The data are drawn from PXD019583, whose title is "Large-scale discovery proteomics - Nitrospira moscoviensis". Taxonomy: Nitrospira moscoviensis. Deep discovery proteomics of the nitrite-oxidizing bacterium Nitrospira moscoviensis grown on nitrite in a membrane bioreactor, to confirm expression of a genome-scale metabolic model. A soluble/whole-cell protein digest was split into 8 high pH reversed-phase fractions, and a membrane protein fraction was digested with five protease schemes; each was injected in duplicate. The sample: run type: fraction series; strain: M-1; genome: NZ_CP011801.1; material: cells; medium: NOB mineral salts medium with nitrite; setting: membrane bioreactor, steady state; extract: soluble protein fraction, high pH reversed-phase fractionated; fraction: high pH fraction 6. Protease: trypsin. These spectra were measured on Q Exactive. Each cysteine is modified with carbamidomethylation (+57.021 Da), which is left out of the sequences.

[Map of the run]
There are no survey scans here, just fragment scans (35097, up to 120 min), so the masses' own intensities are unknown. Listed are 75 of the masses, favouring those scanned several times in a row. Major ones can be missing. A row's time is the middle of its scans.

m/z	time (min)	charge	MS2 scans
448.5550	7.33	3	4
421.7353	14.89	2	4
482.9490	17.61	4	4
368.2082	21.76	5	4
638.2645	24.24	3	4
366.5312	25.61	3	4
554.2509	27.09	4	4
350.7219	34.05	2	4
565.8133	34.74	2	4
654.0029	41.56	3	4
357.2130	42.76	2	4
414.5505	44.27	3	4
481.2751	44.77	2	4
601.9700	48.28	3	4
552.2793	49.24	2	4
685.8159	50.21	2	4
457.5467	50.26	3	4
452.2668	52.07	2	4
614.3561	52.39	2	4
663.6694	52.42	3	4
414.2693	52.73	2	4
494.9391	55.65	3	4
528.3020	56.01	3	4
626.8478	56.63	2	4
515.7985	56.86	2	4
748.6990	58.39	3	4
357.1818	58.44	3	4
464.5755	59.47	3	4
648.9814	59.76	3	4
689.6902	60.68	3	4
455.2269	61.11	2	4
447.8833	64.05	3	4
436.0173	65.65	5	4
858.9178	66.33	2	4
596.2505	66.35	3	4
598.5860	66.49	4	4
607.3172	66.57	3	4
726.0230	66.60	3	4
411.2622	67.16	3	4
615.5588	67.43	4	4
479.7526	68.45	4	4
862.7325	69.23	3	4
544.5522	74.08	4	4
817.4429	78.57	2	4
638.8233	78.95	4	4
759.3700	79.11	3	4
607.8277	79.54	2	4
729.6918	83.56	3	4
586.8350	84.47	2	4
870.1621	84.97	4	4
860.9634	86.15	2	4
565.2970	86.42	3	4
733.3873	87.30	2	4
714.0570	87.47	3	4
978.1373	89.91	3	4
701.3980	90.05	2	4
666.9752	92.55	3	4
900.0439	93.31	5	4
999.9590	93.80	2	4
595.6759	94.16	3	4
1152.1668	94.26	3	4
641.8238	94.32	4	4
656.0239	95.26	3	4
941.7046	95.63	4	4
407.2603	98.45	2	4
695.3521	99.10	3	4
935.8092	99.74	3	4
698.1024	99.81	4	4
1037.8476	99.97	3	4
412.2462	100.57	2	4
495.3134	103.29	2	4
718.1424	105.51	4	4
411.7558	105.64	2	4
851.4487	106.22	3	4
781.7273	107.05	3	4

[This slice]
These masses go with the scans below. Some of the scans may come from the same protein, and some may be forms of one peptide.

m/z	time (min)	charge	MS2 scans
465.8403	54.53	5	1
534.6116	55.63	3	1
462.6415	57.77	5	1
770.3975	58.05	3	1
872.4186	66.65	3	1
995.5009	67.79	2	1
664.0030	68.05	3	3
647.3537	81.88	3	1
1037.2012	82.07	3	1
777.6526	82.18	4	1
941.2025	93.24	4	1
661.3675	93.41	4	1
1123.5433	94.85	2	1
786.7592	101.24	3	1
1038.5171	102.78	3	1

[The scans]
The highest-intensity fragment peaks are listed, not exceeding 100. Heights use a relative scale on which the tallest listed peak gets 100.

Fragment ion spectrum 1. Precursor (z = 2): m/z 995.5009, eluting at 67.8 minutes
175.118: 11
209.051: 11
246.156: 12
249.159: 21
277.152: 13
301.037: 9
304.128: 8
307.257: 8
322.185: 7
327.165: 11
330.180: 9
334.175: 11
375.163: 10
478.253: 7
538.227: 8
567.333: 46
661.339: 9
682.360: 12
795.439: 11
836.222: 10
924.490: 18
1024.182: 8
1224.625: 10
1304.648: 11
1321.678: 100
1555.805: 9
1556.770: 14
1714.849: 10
Peak labels:
y1+: 175.118
y2+: 246.156
y5+: 567.333
y6+: 682.360
y7+: 795.439
y8+: 924.490
y11+: 1224.625
y12+: 1321.678
y12++: 661.339
y14+: 1555.805
b2+: 277.152
b3+: 334.175
y12-NH3+: 1304.648
a2+: 249.159
int AHL: 322.185
int PTQ: 327.165
Top candidate: IYGTSFPTQAELDAHLAR
Match probability: 99%

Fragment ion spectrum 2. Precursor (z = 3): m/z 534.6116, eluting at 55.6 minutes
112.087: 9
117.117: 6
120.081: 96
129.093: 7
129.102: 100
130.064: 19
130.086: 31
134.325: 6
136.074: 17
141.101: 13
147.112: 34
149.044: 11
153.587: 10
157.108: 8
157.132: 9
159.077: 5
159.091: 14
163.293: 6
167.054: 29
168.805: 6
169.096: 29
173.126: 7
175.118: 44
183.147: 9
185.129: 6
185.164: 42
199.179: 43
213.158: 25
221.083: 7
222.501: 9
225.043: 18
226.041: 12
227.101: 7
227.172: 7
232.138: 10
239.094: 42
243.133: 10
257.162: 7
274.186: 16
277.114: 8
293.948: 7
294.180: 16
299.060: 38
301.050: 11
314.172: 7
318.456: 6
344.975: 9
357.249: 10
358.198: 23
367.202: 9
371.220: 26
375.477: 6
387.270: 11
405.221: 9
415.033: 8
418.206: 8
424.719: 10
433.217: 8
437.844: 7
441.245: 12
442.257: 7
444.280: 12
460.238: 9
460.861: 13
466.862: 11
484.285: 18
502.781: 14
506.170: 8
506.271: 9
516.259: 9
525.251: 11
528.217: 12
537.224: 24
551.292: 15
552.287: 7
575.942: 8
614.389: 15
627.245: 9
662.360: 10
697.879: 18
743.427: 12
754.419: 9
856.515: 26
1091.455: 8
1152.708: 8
Peak labels:
y1+: 147.112
y2+: 294.180
y3+: 441.245
y6+: 754.419
b3+: 433.217
b5+: 662.360
b6++: 367.202
b7++: 424.719
b8++: 460.238
y1-H2O+: 129.102
y1-NH3+: 130.086
y4-H2O+: 552.287
b4-H2O+: 516.259
b6-H2O++: 358.198
a3+: 405.221
int AIE: 314.172
imm. R-NH3: 112.087
imm. F: 120.081
Top candidate: REFTKADAIEFFK
Match probability: 99%
Probable co-eluting peptide: VILEAVSPLK (2+, m/z 534.83): b2+ 213.158, y3+ 357.249, y4+ 444.280, y6+ 614.389, y7+ 743.427, y8+ 856.515

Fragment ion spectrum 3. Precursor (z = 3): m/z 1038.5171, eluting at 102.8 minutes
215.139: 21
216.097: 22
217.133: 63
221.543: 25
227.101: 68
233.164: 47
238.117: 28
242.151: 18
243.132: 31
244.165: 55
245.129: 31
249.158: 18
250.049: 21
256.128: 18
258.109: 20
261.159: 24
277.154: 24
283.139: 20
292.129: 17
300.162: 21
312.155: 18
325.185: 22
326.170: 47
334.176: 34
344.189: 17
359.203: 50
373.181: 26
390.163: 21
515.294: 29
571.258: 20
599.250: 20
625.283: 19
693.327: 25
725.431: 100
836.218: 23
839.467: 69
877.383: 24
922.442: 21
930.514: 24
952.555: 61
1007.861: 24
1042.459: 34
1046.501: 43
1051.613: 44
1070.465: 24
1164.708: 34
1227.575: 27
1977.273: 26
Peak labels: none made
Top candidate: no confident match

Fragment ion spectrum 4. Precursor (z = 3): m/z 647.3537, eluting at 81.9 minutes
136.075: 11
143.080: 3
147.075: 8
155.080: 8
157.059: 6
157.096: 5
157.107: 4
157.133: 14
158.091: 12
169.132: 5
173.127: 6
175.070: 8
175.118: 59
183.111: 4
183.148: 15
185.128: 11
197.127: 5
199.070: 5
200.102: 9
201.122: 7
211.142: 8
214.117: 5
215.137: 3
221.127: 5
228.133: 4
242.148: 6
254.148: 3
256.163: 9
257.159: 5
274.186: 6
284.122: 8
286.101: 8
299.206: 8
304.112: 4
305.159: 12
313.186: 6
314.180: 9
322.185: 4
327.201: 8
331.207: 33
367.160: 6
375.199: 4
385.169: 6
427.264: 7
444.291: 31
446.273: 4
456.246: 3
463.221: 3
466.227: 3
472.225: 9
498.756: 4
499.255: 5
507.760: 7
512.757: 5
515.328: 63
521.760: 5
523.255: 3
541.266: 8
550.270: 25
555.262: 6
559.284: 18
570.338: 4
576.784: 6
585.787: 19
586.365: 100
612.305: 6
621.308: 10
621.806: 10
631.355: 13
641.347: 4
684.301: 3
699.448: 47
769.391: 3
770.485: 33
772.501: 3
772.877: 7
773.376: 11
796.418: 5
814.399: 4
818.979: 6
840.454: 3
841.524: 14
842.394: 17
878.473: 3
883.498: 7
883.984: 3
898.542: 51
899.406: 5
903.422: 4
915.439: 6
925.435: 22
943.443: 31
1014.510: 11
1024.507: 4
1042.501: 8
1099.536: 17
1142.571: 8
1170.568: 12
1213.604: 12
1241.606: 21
Peak labels:
y1+: 175.118
y2+: 274.186
y3+: 331.207
y4+: 444.291
y5+: 515.328
y6+: 586.365
y7+: 699.448
y8+: 770.485
y9+: 841.524
y10+: 898.542
y17++: 818.979
y18++: 883.498
b2+: 175.070
b3+: 304.112
b5+: 559.284
b8+: 842.394
b9+: 943.443
b9++: 472.225
b10+: 1042.501
b10++: 521.760
b11+: 1099.536
b11++: 550.270
b12+: 1170.568
b12++: 585.787
b13+: 1241.606
b13++: 621.308
y1-H2O+: 157.107
y1-NH3+: 158.091
y2-NH3+: 257.159
y3-NH3+: 314.180
y4-NH3+: 427.264
b2-H2O+: 157.059
b3-H2O+: 286.101
b4-H2O+: 385.169
b5-H2O+: 541.266
b9-H2O+: 925.435
b9-H2O++: 463.221
b10-H2O+: 1024.507
b10-H2O++: 512.757
b12-H2O++: 576.784
b13-H2O++: 612.305
b17-H2O++: 796.418
a2+: 147.075
a8+: 814.399
a10+: 1014.510
a12+: 1142.571
a13+: 1213.604
parent-H2O+++: 641.347
int AA: 143.080
int PG: 155.080
int VG: 157.096
int AL-CO: 157.133
int TV-CO: 173.127
int TV-H2O: 183.111
int AL: 185.128
int GAA: 200.102
int TV: 201.122
int VGA: 228.133
int ALG: 242.148
int AAL: 256.163
int PGE: 284.122
int GAAL: 313.186
int AALA: 327.201
b13++ M+1: 621.806
Top candidate: SSEVRPGETVGAALAALGVR
Match probability: 99%

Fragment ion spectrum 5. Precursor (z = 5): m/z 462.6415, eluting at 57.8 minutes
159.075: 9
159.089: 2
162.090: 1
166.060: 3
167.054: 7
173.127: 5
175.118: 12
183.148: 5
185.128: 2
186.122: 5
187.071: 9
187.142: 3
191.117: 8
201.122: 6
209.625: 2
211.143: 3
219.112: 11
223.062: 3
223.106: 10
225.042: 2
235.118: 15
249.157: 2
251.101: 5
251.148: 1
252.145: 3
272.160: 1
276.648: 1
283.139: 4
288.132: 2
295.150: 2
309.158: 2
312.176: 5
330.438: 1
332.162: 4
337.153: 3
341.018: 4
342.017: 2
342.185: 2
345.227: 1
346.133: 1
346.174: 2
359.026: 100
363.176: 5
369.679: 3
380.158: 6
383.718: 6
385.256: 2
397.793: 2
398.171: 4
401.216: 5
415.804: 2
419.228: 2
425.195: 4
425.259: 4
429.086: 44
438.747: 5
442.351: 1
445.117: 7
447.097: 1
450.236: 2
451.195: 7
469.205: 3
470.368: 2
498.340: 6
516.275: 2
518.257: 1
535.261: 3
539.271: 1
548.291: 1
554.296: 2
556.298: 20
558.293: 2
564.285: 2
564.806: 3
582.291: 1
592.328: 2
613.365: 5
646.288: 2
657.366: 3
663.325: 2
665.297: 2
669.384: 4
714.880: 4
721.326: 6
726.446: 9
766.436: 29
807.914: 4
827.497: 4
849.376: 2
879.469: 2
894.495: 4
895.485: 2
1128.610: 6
Peak labels:
y1+: 175.118
y2+: 312.176
y3+: 425.259
y4+: 556.298
y5+: 669.384
y6+: 766.436
y6++: 383.718
y7+: 894.495
y8++: 516.275
y9+: 1128.610
y9++: 564.806
y11++: 657.366
y12++: 714.880
y14++: 807.914
b2+: 219.112
b4+: 419.228
b5+: 582.291
y2-NH3+: 295.150
y4-NH3+: 539.271
b4-H2O+: 401.216
b5-H2O+: 564.285
a2+: 191.117
a5+: 554.296
int ALS: 272.160
int PIM: 342.185
int PHQ: 363.176
int PIMIH: 592.328
Top candidate: FALSYIGEDGKPHQPIMIHR
Match probability: 99%

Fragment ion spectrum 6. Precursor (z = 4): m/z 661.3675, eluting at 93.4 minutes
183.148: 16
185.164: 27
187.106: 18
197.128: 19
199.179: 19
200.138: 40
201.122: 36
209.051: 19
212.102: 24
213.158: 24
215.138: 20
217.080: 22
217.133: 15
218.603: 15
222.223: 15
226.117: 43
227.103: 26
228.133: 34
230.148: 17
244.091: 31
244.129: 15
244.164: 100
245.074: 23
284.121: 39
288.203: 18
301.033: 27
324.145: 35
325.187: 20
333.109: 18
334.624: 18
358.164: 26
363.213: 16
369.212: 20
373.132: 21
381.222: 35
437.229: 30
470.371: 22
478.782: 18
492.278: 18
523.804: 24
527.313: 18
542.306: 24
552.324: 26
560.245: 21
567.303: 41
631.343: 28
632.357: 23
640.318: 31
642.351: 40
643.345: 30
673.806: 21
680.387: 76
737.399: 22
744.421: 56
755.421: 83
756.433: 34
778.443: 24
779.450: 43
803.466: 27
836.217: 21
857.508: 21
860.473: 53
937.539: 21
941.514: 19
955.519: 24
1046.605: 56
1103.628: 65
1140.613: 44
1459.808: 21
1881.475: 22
Peak labels:
y2+: 244.164
y3+: 381.222
y4+: 567.303
y5+: 680.387
y6+: 779.450
y9+: 1046.605
y9++: 523.804
y10+: 1103.628
y10++: 552.324
b5+: 527.313
b6+: 642.351
b7+: 755.421
y3-H2O+: 363.213
b7-H2O+: 737.399
b7-H2O++: 369.212
b9-H2O+: 937.539
int GPG: 212.102
int IGPG: 325.187
int QDE: 373.132
int LWH: 437.229
Top candidate: VGKELDLISVQDEIGPGLVLWHPK
Match probability: 90%

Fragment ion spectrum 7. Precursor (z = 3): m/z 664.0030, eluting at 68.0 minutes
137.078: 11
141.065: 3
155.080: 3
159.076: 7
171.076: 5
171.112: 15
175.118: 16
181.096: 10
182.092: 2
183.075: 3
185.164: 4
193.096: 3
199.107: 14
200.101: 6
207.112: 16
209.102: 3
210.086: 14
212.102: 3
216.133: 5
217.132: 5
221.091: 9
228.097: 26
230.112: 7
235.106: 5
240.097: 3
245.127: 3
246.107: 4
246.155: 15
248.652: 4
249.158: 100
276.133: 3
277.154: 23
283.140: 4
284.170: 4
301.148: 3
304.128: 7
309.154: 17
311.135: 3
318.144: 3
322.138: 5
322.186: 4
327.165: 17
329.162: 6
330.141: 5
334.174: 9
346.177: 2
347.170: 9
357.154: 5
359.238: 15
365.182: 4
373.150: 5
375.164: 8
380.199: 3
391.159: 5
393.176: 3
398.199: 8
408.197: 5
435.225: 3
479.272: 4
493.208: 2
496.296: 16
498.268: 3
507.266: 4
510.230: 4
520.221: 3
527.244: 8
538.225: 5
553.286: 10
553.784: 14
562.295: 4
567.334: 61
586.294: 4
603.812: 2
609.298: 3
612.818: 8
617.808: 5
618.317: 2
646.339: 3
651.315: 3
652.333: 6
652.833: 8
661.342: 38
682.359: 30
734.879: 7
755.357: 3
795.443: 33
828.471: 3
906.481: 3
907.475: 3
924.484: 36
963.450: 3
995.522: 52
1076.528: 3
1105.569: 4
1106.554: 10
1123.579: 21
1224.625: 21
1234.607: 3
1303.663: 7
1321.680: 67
Same neutral mass as scan 1, in a different charge state and at about the same time. Shared peaks include that scan's y2+, y5+, y6+, y7+, y8+, y11+, y12+ and y12++.
Peak labels:
y1+: 175.118
y2+: 246.155
y3+: 359.238
y4+: 496.296
y4++: 248.652
y5+: 567.334
y5++: 284.170
y6+: 682.359
y7+: 795.443
y8+: 924.484
y9+: 995.522
y9++: 498.268
y10+: 1123.579
y10++: 562.295
y11+: 1224.625
y11++: 612.818
y12+: 1321.680
y12++: 661.342
y13++: 734.879
b2+: 277.154
b3+: 334.174
b4+: 435.225
y4-NH3+: 479.272
y8-H2O+: 906.481
y10-H2O+: 1105.569
y10-NH3+: 1106.554
y10-H2O++: 553.286
y10-NH3++: 553.784
y11-H2O++: 603.812
y12-H2O+: 1303.663
y12-H2O++: 652.333
y12-NH3++: 652.833
b6-H2O+: 651.315
a2+: 249.158
int GT-H2O: 141.065
int GT: 159.076
int PT-CO: 171.112
int PT-H2O: 181.096
int YG-CO: 193.096
int PT: 199.107
int QA: 200.101
int SF-CO: 207.112
int AH: 209.102
int TQ-H2O: 212.102
int FP-CO: 217.132
int YG: 221.091
int GTS-H2O: 228.097
int TQ: 230.112
int SF: 235.106
int FP: 245.127
int GTS: 246.107
int TQA-H2O: 283.140
int TQA: 301.148
int YGT-H2O: 304.128
int PTQ-H2O: 309.154
int YGT: 322.138
int AHL: 322.186
int PTQ: 327.165
int FPT: 346.177
int GTSF: 393.176
int PTQA: 398.199
int PTQAE: 527.244
Top candidate: IYGTSFPTQAELDAHLAR
Match probability: 99%

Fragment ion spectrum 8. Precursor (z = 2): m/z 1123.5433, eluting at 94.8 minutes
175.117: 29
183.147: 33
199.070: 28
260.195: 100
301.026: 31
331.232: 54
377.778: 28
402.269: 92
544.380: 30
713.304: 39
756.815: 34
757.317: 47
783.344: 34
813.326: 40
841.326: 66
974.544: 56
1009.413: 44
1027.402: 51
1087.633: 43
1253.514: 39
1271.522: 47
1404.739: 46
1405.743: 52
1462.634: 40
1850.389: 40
Peak labels:
y2+: 260.195
y3+: 331.232
y4+: 402.269
y10+: 974.544
y11+: 1087.633
y13+: 1404.739
b8+: 841.326
b9+: 1027.402
b11+: 1271.522
b2-H2O+: 199.070
b11-H2O+: 1253.514
b13-H2O++: 713.304
b14-H2O++: 756.815
a8+: 813.326
b14-H2O++ M+1: 757.317
y13+ M+1: 1405.743
Top candidate: ESVGSDEHWMLATSALEAALK picked at isotope +1
Match probability: 90%

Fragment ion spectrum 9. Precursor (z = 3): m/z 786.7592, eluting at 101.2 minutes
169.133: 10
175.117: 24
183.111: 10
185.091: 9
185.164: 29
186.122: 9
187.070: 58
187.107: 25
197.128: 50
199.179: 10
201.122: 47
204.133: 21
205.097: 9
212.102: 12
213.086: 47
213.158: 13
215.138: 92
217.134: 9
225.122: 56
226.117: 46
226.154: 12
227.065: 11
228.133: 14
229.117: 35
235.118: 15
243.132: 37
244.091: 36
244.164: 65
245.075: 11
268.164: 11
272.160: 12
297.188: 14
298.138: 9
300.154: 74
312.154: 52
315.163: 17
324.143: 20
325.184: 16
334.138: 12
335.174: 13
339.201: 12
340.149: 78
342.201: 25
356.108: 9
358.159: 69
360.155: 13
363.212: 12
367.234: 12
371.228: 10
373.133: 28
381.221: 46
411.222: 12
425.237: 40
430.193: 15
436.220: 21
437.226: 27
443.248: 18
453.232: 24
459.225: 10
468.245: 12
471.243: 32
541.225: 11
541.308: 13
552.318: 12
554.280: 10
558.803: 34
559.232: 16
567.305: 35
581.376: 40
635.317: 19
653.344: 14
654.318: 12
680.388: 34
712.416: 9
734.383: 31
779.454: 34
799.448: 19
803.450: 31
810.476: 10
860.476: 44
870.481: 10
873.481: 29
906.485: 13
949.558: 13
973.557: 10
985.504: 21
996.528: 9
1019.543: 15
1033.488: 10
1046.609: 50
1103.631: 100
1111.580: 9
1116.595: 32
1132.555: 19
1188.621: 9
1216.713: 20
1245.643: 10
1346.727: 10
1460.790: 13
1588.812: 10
Against scan 6, this peptide measures about 284.19 Da lighter. Shared peaks include that scan's y2+, y3+, y4+, y5+, y6+, y9+, y10+ and y10++. Moved by the same mass: scan 6's b5+ to 243.132 (b2+ here), b6+ to 358.159 (b3+ here), b7+ to 471.243 (b4+ here).
Peak labels:
y2+: 244.164
y3+: 381.221
y4+: 567.305
y5+: 680.388
y6+: 779.454
y8+: 949.558
y9+: 1046.609
y10+: 1103.631
y10++: 552.318
y11+: 1216.713
y13+: 1460.790
b2+: 243.132
b3+: 358.159
b4+: 471.243
y2-H2O+: 226.154
y3-H2O+: 363.212
b2-H2O+: 225.122
b3-H2O+: 340.149
b4-H2O+: 453.232
b6-H2O+: 653.344
a2+: 215.138
a4+: 443.248
int GPG: 212.102
int IGP: 268.164
int EIG: 300.154
int SVQ: 315.163
int IGPG: 325.184
int LDL: 342.201
int PGLV: 367.234
int QDE: 373.133
int SVQD: 430.193
int LWH: 437.226
Top candidate: ELDLISVQDEIGPGLVLWHPK
Match probability: 99%

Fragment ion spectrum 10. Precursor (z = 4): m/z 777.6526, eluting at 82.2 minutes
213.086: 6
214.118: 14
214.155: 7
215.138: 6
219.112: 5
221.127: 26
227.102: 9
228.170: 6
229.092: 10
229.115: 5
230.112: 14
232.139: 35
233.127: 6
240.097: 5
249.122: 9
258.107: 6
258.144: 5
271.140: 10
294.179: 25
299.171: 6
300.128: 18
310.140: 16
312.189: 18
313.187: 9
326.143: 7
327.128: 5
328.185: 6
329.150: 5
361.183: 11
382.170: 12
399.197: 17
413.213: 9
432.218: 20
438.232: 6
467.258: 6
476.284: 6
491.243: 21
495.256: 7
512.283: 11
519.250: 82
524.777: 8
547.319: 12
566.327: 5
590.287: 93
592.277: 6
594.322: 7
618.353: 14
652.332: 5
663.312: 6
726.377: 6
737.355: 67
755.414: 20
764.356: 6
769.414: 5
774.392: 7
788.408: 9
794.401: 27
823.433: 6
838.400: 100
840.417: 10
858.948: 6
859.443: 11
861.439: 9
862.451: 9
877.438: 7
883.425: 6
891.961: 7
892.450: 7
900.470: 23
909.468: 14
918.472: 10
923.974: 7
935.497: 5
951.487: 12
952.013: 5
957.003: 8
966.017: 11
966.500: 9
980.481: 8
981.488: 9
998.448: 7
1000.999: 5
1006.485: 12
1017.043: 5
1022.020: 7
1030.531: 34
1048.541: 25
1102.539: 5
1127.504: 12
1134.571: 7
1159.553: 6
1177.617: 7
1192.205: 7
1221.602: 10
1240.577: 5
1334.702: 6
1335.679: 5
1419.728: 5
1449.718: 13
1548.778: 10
Peak labels:
y2+: 232.139
y3+: 361.183
y4+: 432.218
y5+: 519.250
y6+: 590.287
y7+: 737.355
y8+: 838.400
y9+: 951.487
y10+: 1048.541
y10++: 524.777
b2+: 214.118
b3+: 271.140
b4+: 399.197
b5+: 512.283
b7+: 726.377
b15++: 823.433
b16++: 858.948
b17++: 909.468
b18++: 966.017
b19++: 1030.531
b4-NH3+: 382.170
b5-NH3+: 495.256
b6-NH3+: 594.322
b17-H2O++: 900.470
b18-H2O++: 957.003
b19-NH3++: 1022.020
b22-NH3++: 1177.617
int TL: 215.138
int FA: 219.112
int TF-CO: 221.127
int EP: 227.102
int ASA: 230.112
int AEG-H2O: 240.097
int TF: 249.122
int AEG: 258.107
int PIT-H2O: 294.179
int GQI: 299.171
int NGQ: 300.128
int PIT: 312.189
int SKP: 313.187
int IVD: 328.185
int NGQI: 413.213
int PLHEDA: 663.312
b16++ M+1: 859.443
Top candidate: VNGQIVDLSKPLHEDATLEPITFASAEGR
Match probability: 99%

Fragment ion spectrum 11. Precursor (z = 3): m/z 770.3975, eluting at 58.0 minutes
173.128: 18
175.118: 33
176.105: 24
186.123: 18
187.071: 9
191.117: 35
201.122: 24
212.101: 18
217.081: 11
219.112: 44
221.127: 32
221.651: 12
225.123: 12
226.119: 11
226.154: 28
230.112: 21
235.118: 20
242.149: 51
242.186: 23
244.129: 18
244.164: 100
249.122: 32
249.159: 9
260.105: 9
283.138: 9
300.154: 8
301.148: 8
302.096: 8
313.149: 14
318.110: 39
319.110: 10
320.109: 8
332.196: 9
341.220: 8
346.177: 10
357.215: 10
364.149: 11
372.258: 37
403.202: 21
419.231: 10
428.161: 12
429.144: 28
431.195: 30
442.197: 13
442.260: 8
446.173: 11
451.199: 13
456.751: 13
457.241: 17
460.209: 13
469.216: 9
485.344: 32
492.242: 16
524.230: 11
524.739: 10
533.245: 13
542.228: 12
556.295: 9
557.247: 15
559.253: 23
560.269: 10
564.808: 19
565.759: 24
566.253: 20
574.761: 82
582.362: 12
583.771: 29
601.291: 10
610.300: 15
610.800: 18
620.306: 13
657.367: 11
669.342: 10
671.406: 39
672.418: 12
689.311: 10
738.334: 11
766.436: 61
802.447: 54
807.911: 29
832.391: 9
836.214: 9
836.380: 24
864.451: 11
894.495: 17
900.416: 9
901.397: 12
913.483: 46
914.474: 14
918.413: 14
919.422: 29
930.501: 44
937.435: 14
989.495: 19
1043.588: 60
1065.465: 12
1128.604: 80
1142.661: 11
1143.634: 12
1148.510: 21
The same neutral mass as scan 5, at another charge and at about the same time. The peaks in common include scan 5's y1+, y4+, y6+, y7+, y9+, y9++, y11++ and y14++.
Peak labels:
y1+: 175.118
y4+: 556.295
y6+: 766.436
y7+: 894.495
y9+: 1128.604
y9++: 564.808
y11++: 657.367
y14++: 807.911
y15++: 864.451
y17++: 989.495
b2+: 219.112
b3+: 332.196
b4+: 419.231
a2+: 191.117
Top candidate: FALSYIGEDGKPHQPIMIHR
Match probability: 99%
Probable co-eluting peptide: FTDKQSETQTVLQMADLKPK (3+, m/z 770.07): y2+ 244.164, b2+ 249.122, b3+ 364.149, y3+ 372.258, y4+ 485.344, b4+ 492.242, b5+ 620.306, y6+ 671.406, y7+ 802.447, b7+ 836.380, y8+ 930.501, y9+ 1043.588, y10+ 1142.661

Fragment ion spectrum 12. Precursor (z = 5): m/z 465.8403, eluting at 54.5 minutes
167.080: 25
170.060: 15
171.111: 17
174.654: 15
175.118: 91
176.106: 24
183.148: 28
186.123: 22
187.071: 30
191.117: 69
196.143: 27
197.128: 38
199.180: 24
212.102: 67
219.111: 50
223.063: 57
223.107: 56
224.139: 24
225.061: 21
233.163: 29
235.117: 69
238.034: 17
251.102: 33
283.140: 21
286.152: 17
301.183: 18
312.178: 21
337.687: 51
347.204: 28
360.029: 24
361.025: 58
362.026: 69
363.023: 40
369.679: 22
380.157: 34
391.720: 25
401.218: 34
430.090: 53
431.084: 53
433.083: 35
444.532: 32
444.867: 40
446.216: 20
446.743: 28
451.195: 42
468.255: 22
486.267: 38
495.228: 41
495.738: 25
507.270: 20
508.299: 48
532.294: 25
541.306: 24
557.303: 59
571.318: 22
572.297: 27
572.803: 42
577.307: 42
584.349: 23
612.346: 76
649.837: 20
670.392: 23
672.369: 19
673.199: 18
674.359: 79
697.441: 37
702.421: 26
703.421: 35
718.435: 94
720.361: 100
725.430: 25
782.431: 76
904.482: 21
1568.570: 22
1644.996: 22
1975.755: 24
Against scan 5, this peptide measures about 15.99 Da heavier. Shared peaks include that scan's b2+, y1+ and y2+. Moved by the same mass, divided by the ion's charge: scan 5's y4+ to 572.297, y6+ to 782.431, y6++ to 391.720, y9++ to 572.803.
Peak labels:
y1+: 175.118
y2+: 312.178
y4+: 572.297
y6+: 782.431
y6++: 391.720
y9++: 572.803
b2+: 219.111
y4-CH4SO+: 508.299
y6-CH4SO+: 718.435
b4-H2O+: 401.218
a2+: 191.117
Top candidate: FALSYIGEDGKPHQPIM[+15.9949]IHR
Match probability: 90%

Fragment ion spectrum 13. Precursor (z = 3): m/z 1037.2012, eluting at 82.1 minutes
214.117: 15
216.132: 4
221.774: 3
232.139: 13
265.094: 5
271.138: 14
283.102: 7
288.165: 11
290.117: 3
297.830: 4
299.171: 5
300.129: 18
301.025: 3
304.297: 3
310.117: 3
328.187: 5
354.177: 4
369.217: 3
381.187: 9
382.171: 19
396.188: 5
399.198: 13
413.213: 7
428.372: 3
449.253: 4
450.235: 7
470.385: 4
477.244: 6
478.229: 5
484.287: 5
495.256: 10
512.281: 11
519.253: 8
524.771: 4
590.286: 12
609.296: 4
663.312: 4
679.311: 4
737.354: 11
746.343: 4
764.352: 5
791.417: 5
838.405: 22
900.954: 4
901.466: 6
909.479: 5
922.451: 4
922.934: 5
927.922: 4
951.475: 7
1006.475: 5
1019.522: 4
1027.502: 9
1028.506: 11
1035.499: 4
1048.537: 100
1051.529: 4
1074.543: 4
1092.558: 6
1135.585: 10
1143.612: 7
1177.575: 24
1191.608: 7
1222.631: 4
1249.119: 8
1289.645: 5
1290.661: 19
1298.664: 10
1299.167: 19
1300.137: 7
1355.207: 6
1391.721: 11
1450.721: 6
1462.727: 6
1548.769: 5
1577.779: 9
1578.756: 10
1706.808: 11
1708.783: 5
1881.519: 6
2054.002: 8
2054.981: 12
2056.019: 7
Peak labels:
y2+: 232.139
y5+: 519.253
y6+: 590.286
y7+: 737.354
y8+: 838.405
y9+: 951.475
y10+: 1048.537
y10++: 524.771
y11+: 1177.575
y12+: 1290.661
y13+: 1391.721
y14+: 1462.727
y15+: 1577.779
y16+: 1706.808
y17++: 922.451
y19+: 2054.002
y19++: 1027.502
y22++: 1191.608
y23++: 1249.119
y24++: 1298.664
y25++: 1355.207
b2+: 214.117
b3+: 271.138
b4+: 399.198
b5+: 512.281
b17++: 909.479
b21++: 1135.585
y24-H2O++: 1289.645
b4-H2O+: 381.187
b4-NH3+: 382.171
b5-NH3+: 495.256
b17-NH3++: 900.954
a5+: 484.287
int SK: 216.132
int GQI: 299.171
int NGQ: 300.129
int IVD: 328.187
int NGQI: 413.213
int PLHE: 477.244
y24++ M+1: 1299.167
Top candidate: VNGQIVDLSKPLHEDATLEPITFASAEGR picked at isotope +2
Match probability: 99%

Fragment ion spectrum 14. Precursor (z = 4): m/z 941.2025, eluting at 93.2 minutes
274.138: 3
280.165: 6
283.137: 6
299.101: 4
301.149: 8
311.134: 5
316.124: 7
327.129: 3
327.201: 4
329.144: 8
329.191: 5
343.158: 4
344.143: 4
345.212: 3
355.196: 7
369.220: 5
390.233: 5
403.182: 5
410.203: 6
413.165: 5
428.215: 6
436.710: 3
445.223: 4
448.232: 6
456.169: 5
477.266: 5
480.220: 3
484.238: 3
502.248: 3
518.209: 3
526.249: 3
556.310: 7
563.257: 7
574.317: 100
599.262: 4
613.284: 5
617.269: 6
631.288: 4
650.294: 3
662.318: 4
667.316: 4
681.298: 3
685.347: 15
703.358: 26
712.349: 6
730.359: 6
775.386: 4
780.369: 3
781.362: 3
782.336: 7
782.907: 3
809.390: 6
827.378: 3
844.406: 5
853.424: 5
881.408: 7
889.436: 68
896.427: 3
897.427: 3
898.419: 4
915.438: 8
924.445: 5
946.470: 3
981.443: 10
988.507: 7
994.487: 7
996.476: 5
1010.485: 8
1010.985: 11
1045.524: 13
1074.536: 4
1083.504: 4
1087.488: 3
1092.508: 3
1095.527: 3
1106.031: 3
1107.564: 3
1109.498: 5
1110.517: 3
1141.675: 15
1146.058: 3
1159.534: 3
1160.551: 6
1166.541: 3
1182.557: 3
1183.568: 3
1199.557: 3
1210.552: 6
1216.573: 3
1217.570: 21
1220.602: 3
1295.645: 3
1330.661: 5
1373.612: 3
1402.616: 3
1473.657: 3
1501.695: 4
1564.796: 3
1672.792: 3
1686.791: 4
Peak labels:
y3+: 448.232
y4+: 563.257
y5+: 662.318
y6+: 809.390
y8+: 981.443
y9+: 1109.498
y10+: 1210.552
y11+: 1373.612
b6+: 650.294
b14+: 1564.796
b14++: 782.907
b18++: 1010.485
b26+++: 946.470
b18++ M+1: 1010.985
Top candidate: SRGEGYKVELIQGFPDNEPISAYTQGDFVDLCR picked at isotope +1
Match probability: 85%

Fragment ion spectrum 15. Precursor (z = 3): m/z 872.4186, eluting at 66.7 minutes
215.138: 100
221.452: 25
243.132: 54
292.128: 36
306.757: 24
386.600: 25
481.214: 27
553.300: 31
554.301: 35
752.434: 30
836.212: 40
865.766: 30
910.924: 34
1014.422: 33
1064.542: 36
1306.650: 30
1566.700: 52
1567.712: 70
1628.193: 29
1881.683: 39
Peak labels:
y4+: 554.301
y8+: 1064.542
y12+: 1566.700
b2+: 243.132
a2+: 215.138
y12+ M+1: 1567.712
Top candidate: IEGSEYQLKPMNCPYHIMIYK picked at isotope +1
Match probability: 30%
Other candidates: IEGSEYQLKPMN[+0.9840]CPYHIMIYK (30%)
The 1 Da shift has two readings: isotope or deamidation.

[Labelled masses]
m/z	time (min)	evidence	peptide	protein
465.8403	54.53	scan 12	FALSYIGEDGKPHQPIM[+15.9949]IHR	thrS
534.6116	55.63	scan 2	REFTKADAIEFFK	thrS
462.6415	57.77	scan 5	FALSYIGEDGKPHQPIMIHR	thrS
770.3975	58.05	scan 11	FALSYIGEDGKPHQPIMIHR	thrS
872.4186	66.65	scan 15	IEGSEYQLKPMNCPYHIMIYK picked at isotope +1 (only a guess)	thrS, if the peptide is right
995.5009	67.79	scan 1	IYGTSFPTQAELDAHLAR	thrS
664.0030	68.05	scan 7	IYGTSFPTQAELDAHLAR	thrS
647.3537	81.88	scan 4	SSEVRPGETVGAALAALGVR	thrS
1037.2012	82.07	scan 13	VNGQIVDLSKPLHEDATLEPITFASAEGR picked at isotope +2	thrS
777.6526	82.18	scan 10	VNGQIVDLSKPLHEDATLEPITFASAEGR	thrS
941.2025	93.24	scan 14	SRGEGYKVELIQGFPDNEPISAYTQGDFVDLCR picked at isotope +1	thrS
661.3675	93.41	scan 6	VGKELDLISVQDEIGPGLVLWHPK	thrS
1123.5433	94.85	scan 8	ESVGSDEHWMLATSALEAALK picked at isotope +1	thrS
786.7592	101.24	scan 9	ELDLISVQDEIGPGLVLWHPK	thrS
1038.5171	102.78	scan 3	no label	-

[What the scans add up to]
- Scans 1, 2, 4, 5, 6, 7, 8, 9, 10, 11, 12, 13 and 14: 9 peptides of Threonine--tRNA ligase (thrS, A0A0K2G831). These scans cover residues 10-29, 39-67, 136-181, 216-233, 245-268, 426-446 and 493-512 of its 643 residues. Scan 15 may belong here too.